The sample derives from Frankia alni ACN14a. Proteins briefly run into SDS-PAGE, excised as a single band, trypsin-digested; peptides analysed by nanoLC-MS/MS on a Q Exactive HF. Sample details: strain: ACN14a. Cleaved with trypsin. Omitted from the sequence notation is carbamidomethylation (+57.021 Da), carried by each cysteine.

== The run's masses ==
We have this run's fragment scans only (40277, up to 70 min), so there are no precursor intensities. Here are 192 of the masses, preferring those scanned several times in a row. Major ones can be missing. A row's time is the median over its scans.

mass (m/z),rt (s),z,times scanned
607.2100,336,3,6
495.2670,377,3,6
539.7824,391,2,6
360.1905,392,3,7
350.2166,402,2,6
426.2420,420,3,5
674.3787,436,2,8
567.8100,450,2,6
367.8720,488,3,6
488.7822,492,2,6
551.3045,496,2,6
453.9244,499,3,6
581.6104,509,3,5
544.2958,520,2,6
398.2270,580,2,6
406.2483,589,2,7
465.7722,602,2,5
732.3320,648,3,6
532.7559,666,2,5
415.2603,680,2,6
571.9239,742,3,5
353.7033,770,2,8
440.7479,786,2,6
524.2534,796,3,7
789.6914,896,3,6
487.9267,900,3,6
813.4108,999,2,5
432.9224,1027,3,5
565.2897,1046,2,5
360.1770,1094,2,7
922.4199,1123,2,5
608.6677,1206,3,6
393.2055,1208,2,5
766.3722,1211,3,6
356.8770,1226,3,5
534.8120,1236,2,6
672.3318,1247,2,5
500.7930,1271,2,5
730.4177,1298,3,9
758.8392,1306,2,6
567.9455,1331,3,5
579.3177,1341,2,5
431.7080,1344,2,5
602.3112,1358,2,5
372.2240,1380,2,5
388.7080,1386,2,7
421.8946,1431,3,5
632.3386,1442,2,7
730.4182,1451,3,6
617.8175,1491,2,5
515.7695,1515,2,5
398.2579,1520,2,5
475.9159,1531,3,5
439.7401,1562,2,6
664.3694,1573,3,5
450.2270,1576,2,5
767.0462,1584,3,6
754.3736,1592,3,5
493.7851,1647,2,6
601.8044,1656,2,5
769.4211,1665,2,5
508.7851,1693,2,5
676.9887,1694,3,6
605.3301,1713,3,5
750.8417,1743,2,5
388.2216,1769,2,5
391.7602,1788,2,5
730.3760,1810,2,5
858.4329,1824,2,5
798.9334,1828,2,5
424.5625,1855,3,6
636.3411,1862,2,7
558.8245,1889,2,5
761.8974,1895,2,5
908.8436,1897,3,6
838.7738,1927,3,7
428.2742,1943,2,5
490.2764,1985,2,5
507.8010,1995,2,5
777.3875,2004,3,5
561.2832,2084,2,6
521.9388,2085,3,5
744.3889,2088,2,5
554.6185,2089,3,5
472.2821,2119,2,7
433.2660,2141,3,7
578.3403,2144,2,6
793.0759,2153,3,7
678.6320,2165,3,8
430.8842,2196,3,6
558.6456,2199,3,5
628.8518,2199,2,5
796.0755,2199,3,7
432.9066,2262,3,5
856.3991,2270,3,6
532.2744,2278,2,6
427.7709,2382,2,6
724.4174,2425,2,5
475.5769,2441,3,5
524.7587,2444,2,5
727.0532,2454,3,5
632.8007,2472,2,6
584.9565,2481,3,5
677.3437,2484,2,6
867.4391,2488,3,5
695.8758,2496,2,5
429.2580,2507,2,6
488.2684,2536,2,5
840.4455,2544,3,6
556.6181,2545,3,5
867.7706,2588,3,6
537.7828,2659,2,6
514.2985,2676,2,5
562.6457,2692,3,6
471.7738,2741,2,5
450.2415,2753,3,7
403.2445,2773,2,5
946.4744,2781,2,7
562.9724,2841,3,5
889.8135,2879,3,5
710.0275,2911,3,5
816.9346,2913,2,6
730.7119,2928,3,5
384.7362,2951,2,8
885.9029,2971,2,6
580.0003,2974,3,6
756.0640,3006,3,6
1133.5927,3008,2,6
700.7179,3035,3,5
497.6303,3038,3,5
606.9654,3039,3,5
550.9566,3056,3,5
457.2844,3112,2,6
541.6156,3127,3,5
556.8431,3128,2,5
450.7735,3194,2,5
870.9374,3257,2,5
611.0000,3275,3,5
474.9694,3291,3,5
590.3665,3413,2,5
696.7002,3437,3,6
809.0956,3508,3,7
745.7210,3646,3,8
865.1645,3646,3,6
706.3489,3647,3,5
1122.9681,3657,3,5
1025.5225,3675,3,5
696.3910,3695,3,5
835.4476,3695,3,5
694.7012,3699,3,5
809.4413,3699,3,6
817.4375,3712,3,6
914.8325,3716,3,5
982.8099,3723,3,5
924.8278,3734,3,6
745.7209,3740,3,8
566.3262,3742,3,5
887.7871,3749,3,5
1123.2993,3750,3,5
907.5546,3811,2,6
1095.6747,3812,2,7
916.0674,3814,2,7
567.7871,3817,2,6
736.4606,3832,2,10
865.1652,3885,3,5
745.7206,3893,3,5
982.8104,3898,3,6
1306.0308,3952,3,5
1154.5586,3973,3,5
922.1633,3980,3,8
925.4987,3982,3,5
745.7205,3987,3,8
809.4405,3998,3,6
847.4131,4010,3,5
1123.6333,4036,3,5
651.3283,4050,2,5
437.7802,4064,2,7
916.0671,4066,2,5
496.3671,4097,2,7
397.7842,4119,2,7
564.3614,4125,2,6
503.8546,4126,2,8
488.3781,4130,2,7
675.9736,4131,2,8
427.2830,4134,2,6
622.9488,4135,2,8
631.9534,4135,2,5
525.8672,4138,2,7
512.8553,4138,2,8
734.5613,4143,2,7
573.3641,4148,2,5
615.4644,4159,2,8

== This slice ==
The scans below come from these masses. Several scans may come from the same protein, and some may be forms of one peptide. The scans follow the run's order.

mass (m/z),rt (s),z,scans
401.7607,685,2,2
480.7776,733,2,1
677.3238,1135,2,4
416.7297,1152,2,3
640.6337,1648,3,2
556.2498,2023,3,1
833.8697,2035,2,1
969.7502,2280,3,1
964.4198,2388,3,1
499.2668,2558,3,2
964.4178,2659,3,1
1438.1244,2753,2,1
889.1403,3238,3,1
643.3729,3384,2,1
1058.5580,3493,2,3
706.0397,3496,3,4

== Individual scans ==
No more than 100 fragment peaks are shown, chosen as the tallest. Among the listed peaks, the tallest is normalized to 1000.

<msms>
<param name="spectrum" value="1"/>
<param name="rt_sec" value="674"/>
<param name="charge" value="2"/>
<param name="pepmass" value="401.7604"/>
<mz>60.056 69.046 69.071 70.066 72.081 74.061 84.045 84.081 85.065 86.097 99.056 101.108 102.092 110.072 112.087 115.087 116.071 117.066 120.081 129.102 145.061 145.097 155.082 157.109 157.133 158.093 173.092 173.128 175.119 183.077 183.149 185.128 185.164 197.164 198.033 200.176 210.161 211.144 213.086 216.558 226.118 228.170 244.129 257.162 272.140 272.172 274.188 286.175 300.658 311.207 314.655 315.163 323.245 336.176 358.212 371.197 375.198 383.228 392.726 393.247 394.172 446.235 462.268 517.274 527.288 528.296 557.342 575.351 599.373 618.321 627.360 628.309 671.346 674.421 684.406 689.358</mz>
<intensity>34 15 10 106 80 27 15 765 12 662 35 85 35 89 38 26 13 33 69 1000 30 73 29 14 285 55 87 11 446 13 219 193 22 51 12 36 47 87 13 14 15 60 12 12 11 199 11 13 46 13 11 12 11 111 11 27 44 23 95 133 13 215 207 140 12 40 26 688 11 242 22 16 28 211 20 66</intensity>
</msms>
Ion assignments: y1 175.119, y2 274.188, y4 462.268, y5 575.351, y6 674.421, b2 228.170, y1-H2O 157.109, y1-NH3 158.093, y2-NH3 257.162, y3-NH3 358.212, y5-H2O 557.342, b2-H2O 210.161, b2-NH3 211.144, b3-H2O 323.245, a1 101.108, a2 200.176, prec-NH3++ 393.247, imm(V) 72.081, imm(T) 74.061, imm(K-NH3) 84.081, imm(L/I) 86.097, imm(R-NH3) 112.087
Best hit: KVLSTVR (0.99)
Source protein: Chaperone protein HtpG (htpG, Q0RIP0)
Further peaks fit a co-eluting peptide: IATAAAER (2+), giving b2 185.128, b3 286.175, y3 375.198, y4 446.235, y5 517.274, y6 618.321, y7 689.358

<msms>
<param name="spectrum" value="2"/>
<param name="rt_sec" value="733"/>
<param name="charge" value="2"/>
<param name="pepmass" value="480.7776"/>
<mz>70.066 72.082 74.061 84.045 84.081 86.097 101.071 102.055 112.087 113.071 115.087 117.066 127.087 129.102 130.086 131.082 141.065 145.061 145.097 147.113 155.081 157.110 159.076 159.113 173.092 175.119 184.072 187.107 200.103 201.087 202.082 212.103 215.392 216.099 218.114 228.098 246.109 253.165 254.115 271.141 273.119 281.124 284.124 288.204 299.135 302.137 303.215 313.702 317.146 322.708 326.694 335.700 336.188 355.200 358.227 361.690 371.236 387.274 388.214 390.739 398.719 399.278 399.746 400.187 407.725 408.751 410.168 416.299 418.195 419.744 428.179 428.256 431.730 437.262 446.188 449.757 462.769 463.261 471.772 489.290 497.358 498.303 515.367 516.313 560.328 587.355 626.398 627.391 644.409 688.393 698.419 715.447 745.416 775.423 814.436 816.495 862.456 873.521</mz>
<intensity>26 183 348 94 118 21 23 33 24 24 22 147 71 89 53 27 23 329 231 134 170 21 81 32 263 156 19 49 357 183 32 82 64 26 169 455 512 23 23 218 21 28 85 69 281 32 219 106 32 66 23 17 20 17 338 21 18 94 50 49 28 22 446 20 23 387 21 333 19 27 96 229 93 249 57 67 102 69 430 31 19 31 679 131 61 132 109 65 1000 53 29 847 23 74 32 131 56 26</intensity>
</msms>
Ion assignments: y1 147.113, y2 303.215, y3 416.299, y4 515.367, y5 644.409, y5++ 322.708, y6 715.447, y6++ 358.227, y7 816.495, y7++ 408.751, y8 873.521, y8++ 437.262, b2 145.061, b3 246.109, b4 317.146, b5 446.188, b8 814.436, b8++ 407.725, y1-H2O 129.102, y1-NH3 130.086, y4-H2O 497.358, y5-H2O 626.398, y5-H2O++ 313.702, y6-NH3 698.419, y7-H2O++ 399.746, y8-H2O++ 428.256, b3-H2O 228.098, b4-H2O 299.135, b5-H2O 428.179, b8-H2O++ 398.719, a2 117.066, a3 218.114, a5 418.195, prec-H2O++ 471.772, int(GT-CO) 131.082, int(GT-H2O) 141.065, int(TA-CO) 145.097, int(TA-H2O) 155.081, int(GT) 159.076, int(TA) 173.092, int(AE) 201.087, int(TAE-H2O) 284.124, int(TAE) 302.137, int(EVLR) 498.303, imm(V) 72.082, imm(T) 74.061, imm(E-H2O) 84.045, imm(K-NH3) 84.081, imm(L/I) 86.097, imm(E) 102.055, imm(R-NH3) 112.087
Best hit: SGTAEVLRK (0.99)
Source protein: Chaperone protein HtpG (htpG, Q0RIP0)
Further peaks fit a co-eluting peptide: VSSQAWKR (2+), giving y1 175.119, b2 187.107, y3 489.290, y4 560.328, y5 688.393, y6 775.423, y7 862.456

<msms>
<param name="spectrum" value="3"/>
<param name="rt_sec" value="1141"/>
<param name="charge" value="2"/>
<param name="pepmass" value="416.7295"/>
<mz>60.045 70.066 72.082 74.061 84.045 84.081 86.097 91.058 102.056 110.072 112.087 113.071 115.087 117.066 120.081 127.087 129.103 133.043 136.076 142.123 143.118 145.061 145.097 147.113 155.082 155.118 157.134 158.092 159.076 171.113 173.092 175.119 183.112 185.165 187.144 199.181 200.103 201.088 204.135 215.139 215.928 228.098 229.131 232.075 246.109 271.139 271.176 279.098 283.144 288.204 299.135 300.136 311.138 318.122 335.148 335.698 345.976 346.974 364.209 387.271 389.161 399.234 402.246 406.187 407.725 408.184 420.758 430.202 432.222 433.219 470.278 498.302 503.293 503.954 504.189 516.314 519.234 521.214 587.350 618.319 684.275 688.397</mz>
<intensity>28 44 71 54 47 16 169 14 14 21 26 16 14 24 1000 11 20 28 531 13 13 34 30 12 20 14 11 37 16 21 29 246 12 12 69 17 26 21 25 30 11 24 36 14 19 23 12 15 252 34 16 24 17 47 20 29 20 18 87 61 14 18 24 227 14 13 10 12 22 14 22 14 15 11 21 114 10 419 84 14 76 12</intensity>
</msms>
Relative to scan 2, this peptide measures about 128.10 Da lighter. The peaks in common include scan 2's b2 and b3. Shifted by that mass: that scan's y2 to 175.119 (y1 here), y3 to 288.204 (y2 here), y4 to 387.271 (y3 here), y5 to 516.314 (y4 here), y6 to 587.350 (y5 here).
Ion assignments: y1 175.119, y2 288.204, y3 387.271, y4 516.314, y5 587.350, y6 688.397, b2 145.061, b3 246.109, y1-NH3 158.092, y2-NH3 271.176, y4-H2O 498.302, y6-H2O++ 335.698, y7-H2O++ 364.209, b3-H2O 228.098, b4-H2O 299.135, a1 60.045, a2 117.066, prec-H2O++ 407.725, imm(V) 72.082, imm(T) 74.061, imm(E-H2O) 84.045, imm(L/I) 86.097, imm(E) 102.056, imm(R-NH3) 112.087
Best hit: SGTAEVLR (0.99)
Source protein: Chaperone protein HtpG (htpG, Q0RIP0)

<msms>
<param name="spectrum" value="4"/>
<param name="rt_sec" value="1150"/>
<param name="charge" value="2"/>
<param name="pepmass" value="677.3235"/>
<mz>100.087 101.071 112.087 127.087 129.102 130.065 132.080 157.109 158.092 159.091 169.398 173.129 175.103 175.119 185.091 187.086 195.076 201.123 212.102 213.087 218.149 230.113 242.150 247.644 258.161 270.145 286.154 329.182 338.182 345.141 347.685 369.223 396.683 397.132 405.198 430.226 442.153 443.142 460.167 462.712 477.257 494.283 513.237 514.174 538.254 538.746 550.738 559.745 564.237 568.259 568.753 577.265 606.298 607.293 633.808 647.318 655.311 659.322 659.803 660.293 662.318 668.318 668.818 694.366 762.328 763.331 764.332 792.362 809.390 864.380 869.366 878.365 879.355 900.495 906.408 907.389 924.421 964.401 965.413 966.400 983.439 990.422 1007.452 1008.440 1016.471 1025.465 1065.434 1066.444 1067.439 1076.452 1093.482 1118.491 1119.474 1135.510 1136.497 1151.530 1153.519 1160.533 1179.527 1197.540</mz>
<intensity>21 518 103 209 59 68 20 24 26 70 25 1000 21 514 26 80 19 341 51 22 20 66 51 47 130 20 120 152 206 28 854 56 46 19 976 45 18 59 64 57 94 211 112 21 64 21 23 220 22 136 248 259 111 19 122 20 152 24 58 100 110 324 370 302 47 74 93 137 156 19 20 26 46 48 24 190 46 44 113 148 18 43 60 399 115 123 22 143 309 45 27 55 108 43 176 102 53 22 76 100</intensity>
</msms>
Ion assignments: y1 175.119, y2 338.182, y3 494.283, y5 694.366, y5++ 347.685, y6 809.390, y6++ 405.198, y7 924.421, y7++ 462.712, y8 1025.465, y8++ 513.237, y9 1153.519, y9++ 577.265, y10++ 633.808, b2 201.123, b3 329.182, b4 430.226, b9 1016.471, b10 1179.527, y1-H2O 157.109, y1-NH3 158.092, y3-NH3 477.257, y4-NH3 606.298, y6-NH3 792.362, y6-NH3++ 396.683, y7-H2O 906.408, y7-NH3 907.389, y8-H2O 1007.452, y8-NH3 1008.440, y9-H2O 1135.510, y9-NH3 1136.497, y9-H2O++ 568.259, y9-NH3++ 568.753, a2 173.129, a10 1151.530, prec-H2O++ 668.318, int(QT-H2O) 212.102, int(QT) 230.113, int(LQ) 242.150, int(QTD) 345.141, int(QTDD) 460.167, imm(Q) 101.071, imm(R-NH3) 112.087, prec-H2O++ isotope 668.818
Best hit: SLQTDDAERYR (0.99)
Source protein: Chaperone protein HtpG (htpG, Q0RIP0)

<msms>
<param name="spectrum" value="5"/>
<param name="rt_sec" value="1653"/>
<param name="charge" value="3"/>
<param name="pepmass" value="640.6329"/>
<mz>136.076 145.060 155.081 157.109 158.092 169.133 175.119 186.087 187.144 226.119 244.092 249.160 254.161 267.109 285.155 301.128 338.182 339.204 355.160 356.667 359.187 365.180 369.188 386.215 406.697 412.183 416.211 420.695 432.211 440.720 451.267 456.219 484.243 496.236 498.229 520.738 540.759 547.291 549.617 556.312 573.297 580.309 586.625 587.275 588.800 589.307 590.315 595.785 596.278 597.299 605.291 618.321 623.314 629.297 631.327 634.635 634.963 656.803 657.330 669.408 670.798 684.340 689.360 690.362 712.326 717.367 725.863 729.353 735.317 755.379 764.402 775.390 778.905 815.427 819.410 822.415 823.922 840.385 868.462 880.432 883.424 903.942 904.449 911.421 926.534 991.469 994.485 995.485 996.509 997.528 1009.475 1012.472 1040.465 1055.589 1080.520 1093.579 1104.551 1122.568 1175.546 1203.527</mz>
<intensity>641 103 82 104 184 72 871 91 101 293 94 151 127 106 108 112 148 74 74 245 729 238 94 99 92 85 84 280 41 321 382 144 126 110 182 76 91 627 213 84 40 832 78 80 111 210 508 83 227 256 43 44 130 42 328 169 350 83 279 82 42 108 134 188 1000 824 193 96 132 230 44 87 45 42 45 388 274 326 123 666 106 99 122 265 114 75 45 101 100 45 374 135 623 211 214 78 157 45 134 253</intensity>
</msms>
Ion assignments: y1 175.119, y2 338.182, y3 451.267, y4 580.309, y5 717.367, y5++ 359.187, y6 880.432, y6++ 440.720, y7 1009.475, y8 1080.520, y8++ 540.759, b2 254.161, b3 369.188, b4 498.229, b5 597.299, b6 712.326, b6++ 356.667, b7 840.385, b7++ 420.695, b8 911.421, b8++ 456.219, b9 1040.465, b9++ 520.738, b10 1203.527, b11++ 670.798, b12++ 735.317, y1-H2O 157.109, y1-NH3 158.092, y6-NH3++ 432.211, y7-H2O 991.469, y7-H2O++ 496.236, y9-H2O++ 595.785, y9-NH3++ 596.278, b7-NH3++ 412.183, a8 883.424, a9 1012.472, prec-H2O+++ 634.635, prec-NH3+++ 634.963, int(DQ) 244.092, int(HE) 267.109, int(YH) 301.128, imm(Y) 136.076
Best hit: PRDEVDQAEYHELYR (0.99)
Source protein: Chaperone protein HtpG (htpG, Q0RIP0)

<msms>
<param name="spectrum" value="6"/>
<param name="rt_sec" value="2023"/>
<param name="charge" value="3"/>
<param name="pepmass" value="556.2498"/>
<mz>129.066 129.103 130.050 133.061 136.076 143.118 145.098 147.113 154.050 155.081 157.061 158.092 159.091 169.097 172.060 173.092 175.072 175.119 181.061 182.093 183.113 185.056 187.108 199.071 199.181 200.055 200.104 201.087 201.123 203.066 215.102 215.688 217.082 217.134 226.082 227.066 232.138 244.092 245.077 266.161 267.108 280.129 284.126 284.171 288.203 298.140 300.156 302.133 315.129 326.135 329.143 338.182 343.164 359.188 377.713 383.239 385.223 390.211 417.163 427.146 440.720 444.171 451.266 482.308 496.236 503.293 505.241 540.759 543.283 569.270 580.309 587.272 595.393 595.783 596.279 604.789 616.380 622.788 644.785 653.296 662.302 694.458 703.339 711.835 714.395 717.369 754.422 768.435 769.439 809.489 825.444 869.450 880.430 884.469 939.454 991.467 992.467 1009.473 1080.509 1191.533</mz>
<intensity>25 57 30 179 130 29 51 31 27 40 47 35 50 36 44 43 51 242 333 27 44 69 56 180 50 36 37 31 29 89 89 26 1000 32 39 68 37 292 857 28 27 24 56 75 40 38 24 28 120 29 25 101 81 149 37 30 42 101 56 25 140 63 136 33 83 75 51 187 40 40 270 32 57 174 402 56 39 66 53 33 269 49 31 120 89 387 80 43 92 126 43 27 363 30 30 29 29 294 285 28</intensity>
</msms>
Relative to scan 5, the neutral mass is about 253.15 Da lighter. The peaks in common include that scan's y4, y5, y5++, y6, y6++, y7, y8 and y8++. Moved by the same mass: scan 5's b4 to 245.077 (b2 here).
Ion assignments: y1 175.119, y2 338.182, y3 451.266, y4 580.309, y5 717.369, y5++ 359.188, y6 880.430, y6++ 440.720, y7 1009.473, y7++ 505.241, y8 1080.509, y8++ 540.759, y9++ 604.789, y10++ 662.302, y11++ 711.835, b2 245.077, y1-NH3 158.092, y7-H2O 991.467, y7-H2O++ 496.236, y9-NH3 1191.533, y9-H2O++ 595.783, y9-NH3++ 596.279, y10-H2O++ 653.296, b2-H2O 227.066, b3-H2O 326.135, a2 217.082, int(AE-CO) 173.092, int(VD-CO) 187.108, int(QA) 200.104, int(AE) 201.087, int(VD) 215.102, int(DQ) 244.092, int(HE) 267.108, int(DQA) 315.129, int(QAE) 329.143, int(VDQ) 343.164, int(DQAE) 444.171, imm(Y) 136.076, y7-H2O isotope 992.467
Best hit: DEVDQAEYHELYR (0.99)
Source protein: Chaperone protein HtpG (htpG, Q0RIP0)
Further peaks fit a co-eluting peptide: DSVDVLVVHK (2+), giving y1 147.113, b2 203.066, y2 284.171, b3 302.133, y3 383.239, b4 417.163, y4 482.308, y5 595.393, y6 694.458, y7 809.489

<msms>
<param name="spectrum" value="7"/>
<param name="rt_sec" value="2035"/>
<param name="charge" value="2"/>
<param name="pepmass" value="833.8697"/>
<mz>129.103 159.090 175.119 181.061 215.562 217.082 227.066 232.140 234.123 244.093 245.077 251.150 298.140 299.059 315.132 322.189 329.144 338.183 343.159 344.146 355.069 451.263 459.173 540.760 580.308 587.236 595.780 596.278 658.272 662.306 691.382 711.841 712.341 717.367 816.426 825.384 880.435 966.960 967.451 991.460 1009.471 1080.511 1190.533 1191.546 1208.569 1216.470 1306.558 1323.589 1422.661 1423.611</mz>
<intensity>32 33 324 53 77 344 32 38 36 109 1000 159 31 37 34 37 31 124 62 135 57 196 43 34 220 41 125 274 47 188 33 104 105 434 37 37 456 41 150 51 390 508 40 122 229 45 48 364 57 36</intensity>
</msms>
Same neutral mass as scan 6, in a different charge state and at about the same time. Shared peaks include scan 6's y4, y5, y6, y7, y8, y8++, y10++ and y11++.
Ion assignments: y1 175.119, y2 338.183, y3 451.263, y4 580.308, y5 717.367, y6 880.435, y7 1009.471, y8 1080.511, y8++ 540.760, y9 1208.569, y10 1323.589, y10++ 662.306, y11 1422.661, y11++ 711.841, b2 245.077, b3 344.146, b4 459.173, b5 587.236, b6 658.272, b10 1216.470, y7-H2O 991.460, y9-NH3 1191.546, y9-H2O++ 595.780, y9-NH3++ 596.278, y10-NH3 1306.558, b2-H2O 227.066, a2 217.082, int(DQ) 244.093, int(DQA) 315.132, int(QAE) 329.144, int(VDQ) 343.159, y11++ isotope 712.341
Best hit: DEVDQAEYHELYR (0.99)
Source protein: Chaperone protein HtpG (htpG, Q0RIP0)

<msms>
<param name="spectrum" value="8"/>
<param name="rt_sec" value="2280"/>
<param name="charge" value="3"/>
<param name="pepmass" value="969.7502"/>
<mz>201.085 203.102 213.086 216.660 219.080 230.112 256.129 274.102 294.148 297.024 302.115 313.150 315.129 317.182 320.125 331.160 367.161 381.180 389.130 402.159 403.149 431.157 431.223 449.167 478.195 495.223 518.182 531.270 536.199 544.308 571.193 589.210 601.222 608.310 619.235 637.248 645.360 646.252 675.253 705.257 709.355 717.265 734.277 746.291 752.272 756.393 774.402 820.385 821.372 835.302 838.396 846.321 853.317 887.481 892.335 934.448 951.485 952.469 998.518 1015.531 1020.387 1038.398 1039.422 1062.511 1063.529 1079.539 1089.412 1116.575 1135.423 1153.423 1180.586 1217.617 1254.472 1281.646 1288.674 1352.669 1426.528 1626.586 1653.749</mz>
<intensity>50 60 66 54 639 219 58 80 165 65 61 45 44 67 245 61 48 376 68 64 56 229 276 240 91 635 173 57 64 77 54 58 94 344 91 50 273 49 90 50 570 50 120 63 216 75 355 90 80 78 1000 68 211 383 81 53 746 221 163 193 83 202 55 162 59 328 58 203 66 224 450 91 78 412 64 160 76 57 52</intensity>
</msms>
Ion assignments: y2 294.148, y3 381.180, y4 495.223, y5 608.310, y6 709.355, y7 838.396, y8 951.485, y9 1079.539, y10 1180.586, y11 1281.646, y12 1352.669, y15 1653.749, b2 219.080, b3 320.125, b4 449.167, b5 536.199, b6 637.248, b7 752.272, b8 853.317, b11 1038.398, b12 1153.423, b13 1254.472, b15 1426.528, b17 1626.586, y3-CH4SO 317.182, y4-CH4SO 431.223, y4-NH3 478.195, y5-CH4SO 544.308, y7-CH4SO 774.402, y7-H2O 820.385, y7-NH3 821.372, y8-CH4SO 887.481, y8-NH3 934.448, y9-NH3 1062.511, y9-H2O++ 531.270, y12-CH4SO 1288.674, b3-CH4SO 256.129, b3-H2O 302.115, b4-H2O 431.157, b5-H2O 518.182, b6-H2O 619.235, b7-H2O 734.277, b8-H2O 835.302, b9-H2O 892.335, b11-H2O 1020.387, b12-H2O 1135.423, int(EA) 201.085, int(TT) 203.102, int(TQ) 230.112, int(DTG) 274.102, int(TTQ-H2O) 313.150, int(TTQ) 331.160, int(DTGD) 389.130
Best hit: M[Oxidation]ATESTDTGGADTGDEATTQIETLNSM[Oxidation]K (0.99)
Source protein: Chaperone protein HtpG (htpG, Q0RIP0)

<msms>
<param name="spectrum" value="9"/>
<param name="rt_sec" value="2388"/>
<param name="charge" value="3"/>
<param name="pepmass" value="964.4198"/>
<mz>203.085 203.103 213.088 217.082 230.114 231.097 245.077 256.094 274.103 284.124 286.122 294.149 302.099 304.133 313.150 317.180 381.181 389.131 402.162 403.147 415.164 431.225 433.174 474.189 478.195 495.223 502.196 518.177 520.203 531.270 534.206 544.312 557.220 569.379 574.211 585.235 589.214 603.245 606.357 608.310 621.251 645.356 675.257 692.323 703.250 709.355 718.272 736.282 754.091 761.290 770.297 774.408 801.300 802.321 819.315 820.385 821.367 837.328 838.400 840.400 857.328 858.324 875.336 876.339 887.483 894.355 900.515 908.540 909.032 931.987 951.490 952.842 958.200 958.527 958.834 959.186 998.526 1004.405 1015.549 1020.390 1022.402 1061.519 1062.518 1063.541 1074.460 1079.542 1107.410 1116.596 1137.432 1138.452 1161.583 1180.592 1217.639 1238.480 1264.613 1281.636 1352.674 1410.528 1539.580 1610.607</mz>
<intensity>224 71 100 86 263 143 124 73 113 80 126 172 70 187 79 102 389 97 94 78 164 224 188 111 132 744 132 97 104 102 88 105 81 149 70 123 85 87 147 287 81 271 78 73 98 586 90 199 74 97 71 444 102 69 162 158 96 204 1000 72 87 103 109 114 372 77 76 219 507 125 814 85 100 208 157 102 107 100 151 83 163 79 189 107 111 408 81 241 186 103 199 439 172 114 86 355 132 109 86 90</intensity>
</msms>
Relative to scan 8, the neutral mass is about 15.99 Da lighter. The peaks in common include scan 8's y5, y6, y7, y8, y9, y10, y11 and y12. Shifted by that mass: that scan's b2 to 203.085, b3 to 304.133, b4 to 433.174, b5 to 520.203, b6 to 621.251.
Ion assignments: y2 294.149, y3 381.181, y4 495.223, y5 608.310, y6 709.355, y7 838.400, y8 951.490, y9 1079.542, y10 1180.592, y11 1281.636, y12 1352.674, b2 203.085, b3 304.133, b4 433.174, b5 520.203, b6 621.251, b7 736.282, b8 837.328, b9 894.355, b11 1022.402, b12 1137.432, b13 1238.480, b15 1410.528, b16 1539.580, b17 1610.607, y3-CH4SO 317.180, y4-CH4SO 431.225, y4-NH3 478.195, y5-CH4SO 544.312, y6-CH4SO 645.356, y6-NH3 692.323, y7-H2O 820.385, y7-NH3 821.367, y8-CH4SO 887.483, y9-H2O 1061.519, y9-NH3 1062.518, y9-H2O++ 531.270, y10-CH4SO 1116.596, y11-CH4SO 1217.639, y11-NH3 1264.613, b3-H2O 286.122, b4-H2O 415.164, b5-H2O 502.196, b6-H2O 603.245, b7-H2O 718.272, b8-H2O 819.315, b9-H2O 876.339, b11-H2O 1004.405, int(TT) 203.103, int(TE-H2O) 213.088, int(ES) 217.082, int(TQ) 230.114, int(TE) 231.097, int(DE) 245.077, int(DTG-H2O) 256.094, int(DTG) 274.103, int(GDE) 302.099, int(DTGD) 389.131, int(TGDE) 403.147
Best hit: MATESTDTGGADTGDEATTQIETLNSM[Oxidation]K (0.99)
Source protein: Chaperone protein HtpG (htpG, Q0RIP0)

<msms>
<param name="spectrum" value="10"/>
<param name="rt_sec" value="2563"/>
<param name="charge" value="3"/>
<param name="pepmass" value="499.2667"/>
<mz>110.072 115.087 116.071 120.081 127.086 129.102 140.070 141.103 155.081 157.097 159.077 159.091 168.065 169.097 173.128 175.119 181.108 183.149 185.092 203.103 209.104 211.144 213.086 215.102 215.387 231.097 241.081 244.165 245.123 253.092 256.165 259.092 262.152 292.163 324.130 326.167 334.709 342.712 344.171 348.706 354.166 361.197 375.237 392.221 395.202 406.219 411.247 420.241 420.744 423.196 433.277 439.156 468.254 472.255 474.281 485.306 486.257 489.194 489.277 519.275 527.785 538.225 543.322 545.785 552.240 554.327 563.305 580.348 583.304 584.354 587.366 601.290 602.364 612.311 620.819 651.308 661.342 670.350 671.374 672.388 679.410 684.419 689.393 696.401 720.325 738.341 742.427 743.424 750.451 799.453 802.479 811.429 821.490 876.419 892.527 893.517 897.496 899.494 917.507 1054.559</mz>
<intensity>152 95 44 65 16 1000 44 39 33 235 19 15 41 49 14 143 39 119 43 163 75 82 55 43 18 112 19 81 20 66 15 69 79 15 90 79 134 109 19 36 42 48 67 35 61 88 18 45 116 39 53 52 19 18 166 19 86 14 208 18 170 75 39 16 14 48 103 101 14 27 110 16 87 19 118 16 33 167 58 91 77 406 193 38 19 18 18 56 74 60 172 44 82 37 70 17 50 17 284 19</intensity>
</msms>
Ion assignments: y1 175.119, y2 262.152, y3 375.237, y4 489.277, y5 602.364, y6 689.393, y7 802.479, y8 917.507, y9 1054.559, y9++ 527.785, y10++ 563.305, y11++ 620.819, y12++ 670.350, b2 157.097, b3 256.165, b13++ 661.342, y2-NH3 245.123, y4-NH3 472.255, y5-H2O 584.354, y8-H2O 899.494, y9-NH3++ 519.275, y11-NH3++ 612.311, b8-H2O++ 395.202, b9-H2O 876.419, a2 129.102, int(AH-CO) 181.108, int(AH) 209.104, int(VD) 215.102, int(HD) 253.092, int(DAH) 324.130, int(VDAH) 423.196, int(DAHD) 439.156, imm(H) 110.072
Best hit: GVVDAHDLSLNISR (0.99)
Source protein: Chaperone protein HtpG (htpG, Q0RIP0)
Further peaks fit a co-eluting peptide: GGKKDPLDPLLWR (3+), giving y2 361.197, y3 474.281, y4 587.366, y5 684.419, b7 696.401, b8 811.429

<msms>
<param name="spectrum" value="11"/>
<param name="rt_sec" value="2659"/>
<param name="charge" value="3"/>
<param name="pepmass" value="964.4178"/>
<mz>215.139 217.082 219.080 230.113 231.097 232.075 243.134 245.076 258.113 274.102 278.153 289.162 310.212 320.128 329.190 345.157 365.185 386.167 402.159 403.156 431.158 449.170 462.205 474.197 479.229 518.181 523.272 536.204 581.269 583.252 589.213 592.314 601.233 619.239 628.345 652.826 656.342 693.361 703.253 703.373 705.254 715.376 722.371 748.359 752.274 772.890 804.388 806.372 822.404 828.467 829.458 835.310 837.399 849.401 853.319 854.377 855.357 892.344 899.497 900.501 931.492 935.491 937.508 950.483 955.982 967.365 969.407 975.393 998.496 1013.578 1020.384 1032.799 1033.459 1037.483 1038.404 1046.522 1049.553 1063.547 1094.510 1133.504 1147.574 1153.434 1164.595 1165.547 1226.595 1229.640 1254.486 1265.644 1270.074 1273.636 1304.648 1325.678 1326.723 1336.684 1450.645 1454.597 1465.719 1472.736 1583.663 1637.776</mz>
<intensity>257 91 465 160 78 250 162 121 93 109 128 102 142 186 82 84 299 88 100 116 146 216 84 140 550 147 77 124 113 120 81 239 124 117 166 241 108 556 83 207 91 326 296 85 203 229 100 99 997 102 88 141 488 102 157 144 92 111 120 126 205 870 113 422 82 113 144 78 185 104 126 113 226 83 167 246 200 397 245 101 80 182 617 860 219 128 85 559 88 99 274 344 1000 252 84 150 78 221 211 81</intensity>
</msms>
Relative to scan 8, the neutral mass is about 16.00 Da lighter. The peaks in common include scan 8's b3, b4, b5, b7, b8, b11, b12 and b13. Shifted by that mass: scan 8's y2 to 278.153, y3 to 365.185, y4 to 479.229, y5 to 592.314, y6 to 693.361.
Ion assignments: y2 278.153, y3 365.185, y4 479.229, y5 592.314, y6 693.361, y7 822.404, y8 935.491, y9 1063.547, y10 1164.595, y11 1265.644, y12 1336.684, y13 1465.719, y15 1637.776, b2 219.080, b3 320.128, b4 449.170, b5 536.204, b7 752.274, b8 853.319, b10 967.365, b11 1038.404, b12 1153.434, b13 1254.486, y4-NH3 462.205, y7-H2O 804.388, y9-NH3 1046.522, y9-H2O++ 523.272, y10-NH3 1147.574, b4-H2O 431.158, b6-H2O 619.239, b8-H2O 835.310, b9-H2O 892.344, b11-H2O 1020.384, int(TL) 215.139, int(ES) 217.082, int(TQ) 230.113, int(TE) 231.097, int(IE) 243.134, int(DE) 245.076, int(DTG) 274.102
Best hit: M[Oxidation]ATESTDTGGADTGDEATTQIETLNSMK (0.99)
Source protein: Chaperone protein HtpG (htpG, Q0RIP0)
Further peaks fit a co-eluting peptide: YLAQQDSPTITAEPAPIGSTTGSAAATDR (3+), giving y8 748.359, b7 806.372, y11 1037.483, y12 1094.510, y14 1304.648, y16 1472.736

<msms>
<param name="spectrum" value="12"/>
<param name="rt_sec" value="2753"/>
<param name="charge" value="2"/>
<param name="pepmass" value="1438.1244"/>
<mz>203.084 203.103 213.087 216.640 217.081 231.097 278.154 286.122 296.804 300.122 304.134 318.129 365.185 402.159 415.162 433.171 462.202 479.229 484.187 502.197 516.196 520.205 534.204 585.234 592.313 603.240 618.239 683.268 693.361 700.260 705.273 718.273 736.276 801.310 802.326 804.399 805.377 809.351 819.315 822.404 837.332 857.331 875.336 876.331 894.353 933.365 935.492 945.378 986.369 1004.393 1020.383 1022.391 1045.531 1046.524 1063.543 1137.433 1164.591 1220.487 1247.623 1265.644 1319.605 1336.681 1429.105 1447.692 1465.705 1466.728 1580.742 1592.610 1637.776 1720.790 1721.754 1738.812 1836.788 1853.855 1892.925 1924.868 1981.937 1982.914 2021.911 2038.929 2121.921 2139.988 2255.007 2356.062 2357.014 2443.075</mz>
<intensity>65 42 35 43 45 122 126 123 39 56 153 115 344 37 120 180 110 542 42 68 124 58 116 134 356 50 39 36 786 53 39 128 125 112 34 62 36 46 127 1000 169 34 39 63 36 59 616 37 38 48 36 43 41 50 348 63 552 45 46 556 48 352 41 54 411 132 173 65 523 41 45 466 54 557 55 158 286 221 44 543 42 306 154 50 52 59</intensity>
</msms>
Against scan 11, the neutral mass is about 16.00 Da lighter. The peaks in common include that scan's y7, y8, y9, y10, y11, y12, y13 and y15. Moved by the same mass: scan 11's b2 to 203.084, b3 to 304.134, b4 to 433.171, b5 to 520.205, b7 to 736.276.
Ion assignments: y2 278.154, y3 365.185, y4 479.229, y5 592.313, y6 693.361, y7 822.404, y8 935.492, y9 1063.543, y10 1164.591, y11 1265.644, y12 1336.681, y13 1465.705, y14 1580.742, y15 1637.776, y16 1738.812, y17 1853.855, y18 1924.868, y19 1981.937, y20 2038.929, y21 2139.988, y22 2255.007, y23 2356.062, y24 2443.075, b2 203.084, b3 304.134, b4 433.171, b5 520.205, b7 736.276, b8 837.332, b9 894.353, b11 1022.391, b12 1137.433, y4-NH3 462.202, y7-H2O 804.399, y7-NH3 805.377, y9-H2O 1045.531, y9-NH3 1046.524, y11-H2O 1247.623, y13-H2O 1447.692, y16-H2O 1720.790, y17-NH3 1836.788, y20-NH3 2021.911, y21-H2O 2121.921, b3-H2O 286.122, b4-H2O 415.162, b5-H2O 502.197, b6-H2O 603.240, b7-H2O 718.273, b8-H2O 819.315, b9-H2O 876.331, b10-H2O 933.365, b11-H2O 1004.393, b13-H2O 1220.487, b17-H2O 1592.610, prec-H2O++ 1429.105, int(TT) 203.103, int(TE-H2O) 213.087, int(ES) 217.081, int(TE) 231.097, int(TES-H2O) 300.122, int(TES) 318.129
Best hit: MATESTDTGGADTGDEATTQIETLNSMK (0.99)
Source protein: Chaperone protein HtpG (htpG, Q0RIP0)

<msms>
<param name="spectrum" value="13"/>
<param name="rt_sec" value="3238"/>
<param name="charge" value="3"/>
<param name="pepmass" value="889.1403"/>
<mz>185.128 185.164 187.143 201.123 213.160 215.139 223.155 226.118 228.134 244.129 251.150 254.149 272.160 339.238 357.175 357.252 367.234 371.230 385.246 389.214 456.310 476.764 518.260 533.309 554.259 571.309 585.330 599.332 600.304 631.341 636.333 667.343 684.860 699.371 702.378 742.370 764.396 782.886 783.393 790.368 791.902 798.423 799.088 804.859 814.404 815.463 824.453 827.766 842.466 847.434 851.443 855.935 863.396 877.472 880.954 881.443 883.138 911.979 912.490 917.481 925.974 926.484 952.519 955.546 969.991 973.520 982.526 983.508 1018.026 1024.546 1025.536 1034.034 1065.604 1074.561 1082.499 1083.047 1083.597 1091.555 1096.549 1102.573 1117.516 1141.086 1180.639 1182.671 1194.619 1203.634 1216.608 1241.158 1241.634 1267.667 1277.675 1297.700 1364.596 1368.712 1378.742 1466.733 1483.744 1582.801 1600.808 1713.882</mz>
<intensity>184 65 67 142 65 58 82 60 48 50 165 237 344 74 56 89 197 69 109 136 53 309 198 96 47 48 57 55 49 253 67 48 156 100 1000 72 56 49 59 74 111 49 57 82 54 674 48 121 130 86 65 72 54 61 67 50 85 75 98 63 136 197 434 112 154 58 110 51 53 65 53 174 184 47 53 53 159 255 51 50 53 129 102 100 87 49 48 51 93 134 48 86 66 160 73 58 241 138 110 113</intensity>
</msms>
Ion assignments: y3 389.214, y4 518.260, y5 631.341, y6 702.378, y7 815.463, y8 952.519, y8++ 476.764, y9 1065.604, y9++ 533.309, y10 1180.639, y11 1267.667, y12 1368.712, y12++ 684.860, y13 1483.744, y13++ 742.370, y14 1582.801, y14++ 791.902, y15++ 855.935, y16++ 912.490, y17++ 969.991, y18++ 1034.034, y19++ 1091.555, y20++ 1141.086, y22++ 1241.158, y22+++ 827.766, y23+++ 851.443, b2 185.128, b3 272.160, b4 385.246, b6 599.332, b8 842.466, b9 955.546, b10 1083.597, b11 1182.671, b12 1297.700, b15 1600.808, b16 1713.882, b17++ 925.974, b18++ 982.526, b19++ 1018.026, y7-NH3 798.423, y13-NH3 1466.733, y14-NH3++ 783.393, y15-NH3++ 847.434, y18-NH3++ 1025.536, y19-NH3++ 1083.047, b3-H2O 254.149, b4-H2O 367.234, b8-H2O 824.453, b17-NH3++ 917.481, b18-H2O++ 973.520, a4 357.252, prec-H2O+++ 883.138, int(LV-CO) 185.164, int(SL) 201.123, int(LV) 213.160, int(LH-CO) 223.155, int(QV) 228.134, int(DK) 244.129, int(LH) 251.150, int(DLQ) 357.175, int(ASLV) 371.230, b17++ isotope 926.484
Best hit: LASLVDKDLQVDTSDLHIAIEVDR (0.99)
Source protein: Chaperone protein HtpG (htpG, Q0RIP0)

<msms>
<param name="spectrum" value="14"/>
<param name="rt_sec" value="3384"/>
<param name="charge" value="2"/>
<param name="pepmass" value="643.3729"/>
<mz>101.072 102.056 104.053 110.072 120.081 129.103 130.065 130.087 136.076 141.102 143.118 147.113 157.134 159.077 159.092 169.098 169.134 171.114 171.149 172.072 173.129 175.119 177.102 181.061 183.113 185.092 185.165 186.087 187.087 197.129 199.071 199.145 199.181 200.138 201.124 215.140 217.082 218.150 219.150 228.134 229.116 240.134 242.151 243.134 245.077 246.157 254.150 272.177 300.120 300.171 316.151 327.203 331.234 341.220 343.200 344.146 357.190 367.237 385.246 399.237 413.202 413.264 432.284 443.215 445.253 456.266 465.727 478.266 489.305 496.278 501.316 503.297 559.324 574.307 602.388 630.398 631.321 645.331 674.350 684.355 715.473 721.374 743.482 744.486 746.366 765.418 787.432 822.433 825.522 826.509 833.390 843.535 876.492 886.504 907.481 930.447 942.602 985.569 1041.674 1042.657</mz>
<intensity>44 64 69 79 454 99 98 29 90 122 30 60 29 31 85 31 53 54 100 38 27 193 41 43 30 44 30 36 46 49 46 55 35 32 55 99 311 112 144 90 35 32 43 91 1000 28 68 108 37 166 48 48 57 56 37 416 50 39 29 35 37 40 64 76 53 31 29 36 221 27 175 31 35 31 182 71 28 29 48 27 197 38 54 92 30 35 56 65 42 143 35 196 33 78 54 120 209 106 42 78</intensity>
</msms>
Ion assignments: y1 147.113, y2 218.150, y3 331.234, y4 432.284, y5 489.305, y6 602.388, y7 715.473, y8 843.535, y9 942.602, y10 1041.674, b2 245.077, b3 344.146, b4 443.215, b6 684.355, y1-H2O 129.103, y1-NH3 130.087, y2-H2O 200.138, y2-NH3 201.124, y8-H2O 825.522, y8-NH3 826.509, y8-H2O++ 413.264, a2 217.082, a3 316.151, int(IG-CO) 143.118, int(GT) 159.077, int(IG) 171.114, int(VV-CO) 171.149, int(TI-H2O) 197.129, int(VV) 199.145, int(TI) 215.140, int(VQ) 228.134, int(QL) 242.151, int(VVQ) 327.203, int(VQL) 341.220, int(GTIA) 343.200, int(LIGT) 385.246, imm(Q) 101.072, imm(E) 102.056
Best hit: DEVVQLIGTIAK (0.99)
Source protein: Chaperone protein HtpG (htpG, Q0RIP0)
Further peaks fit a co-eluting peptide: LWVVIDEAALR (2+), giving y1 175.119, b2 300.171, y5 559.324, y6 674.350, y7 787.432, y8 886.504, y9 985.569

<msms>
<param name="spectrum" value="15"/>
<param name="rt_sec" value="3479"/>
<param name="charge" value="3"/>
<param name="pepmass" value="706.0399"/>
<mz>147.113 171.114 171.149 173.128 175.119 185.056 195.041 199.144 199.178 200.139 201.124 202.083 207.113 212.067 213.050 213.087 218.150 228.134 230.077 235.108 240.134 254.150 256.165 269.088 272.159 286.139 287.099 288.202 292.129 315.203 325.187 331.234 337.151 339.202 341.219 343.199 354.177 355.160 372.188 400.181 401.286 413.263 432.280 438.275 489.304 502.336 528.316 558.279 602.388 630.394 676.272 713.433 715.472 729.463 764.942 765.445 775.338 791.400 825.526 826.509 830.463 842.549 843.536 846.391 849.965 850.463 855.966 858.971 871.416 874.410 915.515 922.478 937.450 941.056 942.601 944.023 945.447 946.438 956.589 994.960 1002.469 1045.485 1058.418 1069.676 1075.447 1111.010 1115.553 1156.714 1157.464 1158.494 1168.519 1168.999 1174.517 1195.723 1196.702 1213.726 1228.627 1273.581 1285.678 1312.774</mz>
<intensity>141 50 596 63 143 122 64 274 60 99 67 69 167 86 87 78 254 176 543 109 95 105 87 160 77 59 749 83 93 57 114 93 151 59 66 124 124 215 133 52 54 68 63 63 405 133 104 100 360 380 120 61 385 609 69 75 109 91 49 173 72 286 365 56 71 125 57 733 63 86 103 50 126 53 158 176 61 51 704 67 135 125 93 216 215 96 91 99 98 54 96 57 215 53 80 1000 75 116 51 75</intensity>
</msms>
Against scan 14, this peptide measures about 830.37 Da heavier. Recurring here: that scan's y2, y3, y4, y5, y6, y7, y8 and y9. Shifted by that mass: that scan's b2 to 1075.447 (b10 here), b3 to 1174.517 (b11 here), b4 to 1273.581 (b12 here).
Ion assignments: y1 147.113, y2 218.150, y3 331.234, y4 432.280, y5 489.304, y6 602.388, y7 715.472, y8 843.536, y9 942.601, y14++ 764.942, y15++ 830.463, y16++ 858.971, y17++ 915.515, y18++ 944.023, b2 230.077, b3 287.099, b4 400.181, b10 1075.447, b11 1174.517, b12 1273.581, y2-H2O 200.139, y2-NH3 201.124, y8-H2O 825.526, y8-NH3 826.509, y8-H2O++ 413.263, y16-H2O++ 849.965, y16-NH3++ 850.463, b2-H2O 212.067, b2-NH3 213.050, b3-H2O 269.088, b10-NH3 1058.418, a2 202.083, a4 372.188, int(GIG) 228.134, int(IGT-H2O) 254.150, int(IGT) 272.159, int(VQL) 341.219, int(GTIA) 343.199, y14++ isotope 765.445
Best hit: DNGIGMSRDEVVQLIGTIAK (0.99)
Source protein: Chaperone protein HtpG (htpG, Q0RIP0)

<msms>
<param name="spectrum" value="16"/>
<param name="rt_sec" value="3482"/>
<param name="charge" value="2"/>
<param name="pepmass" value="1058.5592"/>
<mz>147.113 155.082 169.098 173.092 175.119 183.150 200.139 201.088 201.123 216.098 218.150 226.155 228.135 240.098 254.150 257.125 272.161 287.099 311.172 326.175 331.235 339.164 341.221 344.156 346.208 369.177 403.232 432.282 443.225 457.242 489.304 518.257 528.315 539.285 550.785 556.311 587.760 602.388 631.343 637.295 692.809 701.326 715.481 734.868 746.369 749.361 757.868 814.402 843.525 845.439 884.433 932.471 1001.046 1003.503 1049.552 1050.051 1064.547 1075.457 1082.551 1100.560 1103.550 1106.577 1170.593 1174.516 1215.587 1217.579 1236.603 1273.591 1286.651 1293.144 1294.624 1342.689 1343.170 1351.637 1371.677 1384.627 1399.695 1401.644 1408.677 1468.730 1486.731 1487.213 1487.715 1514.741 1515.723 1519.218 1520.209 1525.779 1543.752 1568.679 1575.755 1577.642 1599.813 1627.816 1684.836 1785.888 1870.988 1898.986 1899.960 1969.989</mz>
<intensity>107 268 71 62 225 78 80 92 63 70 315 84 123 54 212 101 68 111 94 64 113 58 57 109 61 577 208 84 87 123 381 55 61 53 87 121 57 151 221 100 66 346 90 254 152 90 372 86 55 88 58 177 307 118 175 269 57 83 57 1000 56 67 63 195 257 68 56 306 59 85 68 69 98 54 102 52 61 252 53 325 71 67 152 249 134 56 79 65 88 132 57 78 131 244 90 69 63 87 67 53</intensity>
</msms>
Same neutral mass as scan 15, at another charge and at about the same time. Shared peaks include scan 15's b12, y1, y2, y3, y4, y5, y6 and y8.
Ion assignments: y1 147.113, y2 218.150, y3 331.235, y4 432.282, y5 489.304, y6 602.388, y8 843.525, y19++ 1001.046, b3 287.099, b10 1075.457, b11 1174.516, b11++ 587.760, b12 1273.591, b12++ 637.295, b13 1401.644, b13++ 701.326, b14 1514.741, b14++ 757.868, b15 1627.816, b15++ 814.402, b16 1684.836, b17 1785.888, b19 1969.989, y2-H2O 200.139, y2-NH3 201.123, b13-NH3 1384.627, b13-NH3++ 692.809, b14-NH3++ 749.361, b17-H2O++ 884.433, a14 1486.731, a15 1599.813, prec-H2O++ 1049.552, prec-NH3++ 1050.051, int(GIG) 228.135, int(IGT-H2O) 254.150, int(IGT) 272.161, int(VQL) 341.221
Best hit: DNGIGMSRDEVVQLIGTIAK (0.99)
Source protein: Chaperone protein HtpG (htpG, Q0RIP0)

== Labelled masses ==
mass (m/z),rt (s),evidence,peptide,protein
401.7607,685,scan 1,KVLSTVR,htpG
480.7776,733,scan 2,SGTAEVLRK,htpG
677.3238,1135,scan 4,SLQTDDAERYR,htpG
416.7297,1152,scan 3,SGTAEVLR,htpG
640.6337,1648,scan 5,PRDEVDQAEYHELYR,htpG
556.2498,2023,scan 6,DEVDQAEYHELYR,htpG
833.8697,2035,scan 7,DEVDQAEYHELYR,htpG
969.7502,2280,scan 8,M[Oxidation]ATESTDTGGADTGDEATTQIETLNSM[Oxidation]K,htpG
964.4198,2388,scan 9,MATESTDTGGADTGDEATTQIETLNSM[Oxidation]K,htpG
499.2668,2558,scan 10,GVVDAHDLSLNISR,htpG
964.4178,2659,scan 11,M[Oxidation]ATESTDTGGADTGDEATTQIETLNSMK,htpG
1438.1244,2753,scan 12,MATESTDTGGADTGDEATTQIETLNSMK,htpG
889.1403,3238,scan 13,LASLVDKDLQVDTSDLHIAIEVDR,htpG
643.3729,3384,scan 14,DEVVQLIGTIAK,htpG
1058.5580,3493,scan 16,DNGIGMSRDEVVQLIGTIAK,htpG
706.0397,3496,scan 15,DNGIGMSRDEVVQLIGTIAK,htpG

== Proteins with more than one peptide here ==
- Scans 1, 2, 3, 4, 5, 6, 7, 8, 9, 10, 11, 12, 13, 14, 15 and 16: 11 peptides of Chaperone protein HtpG (htpG, Q0RIP0). These scans cover residues 53-76, 85-113, 220-247, 253-267, 339-352 and 371-388 of its 647 residues.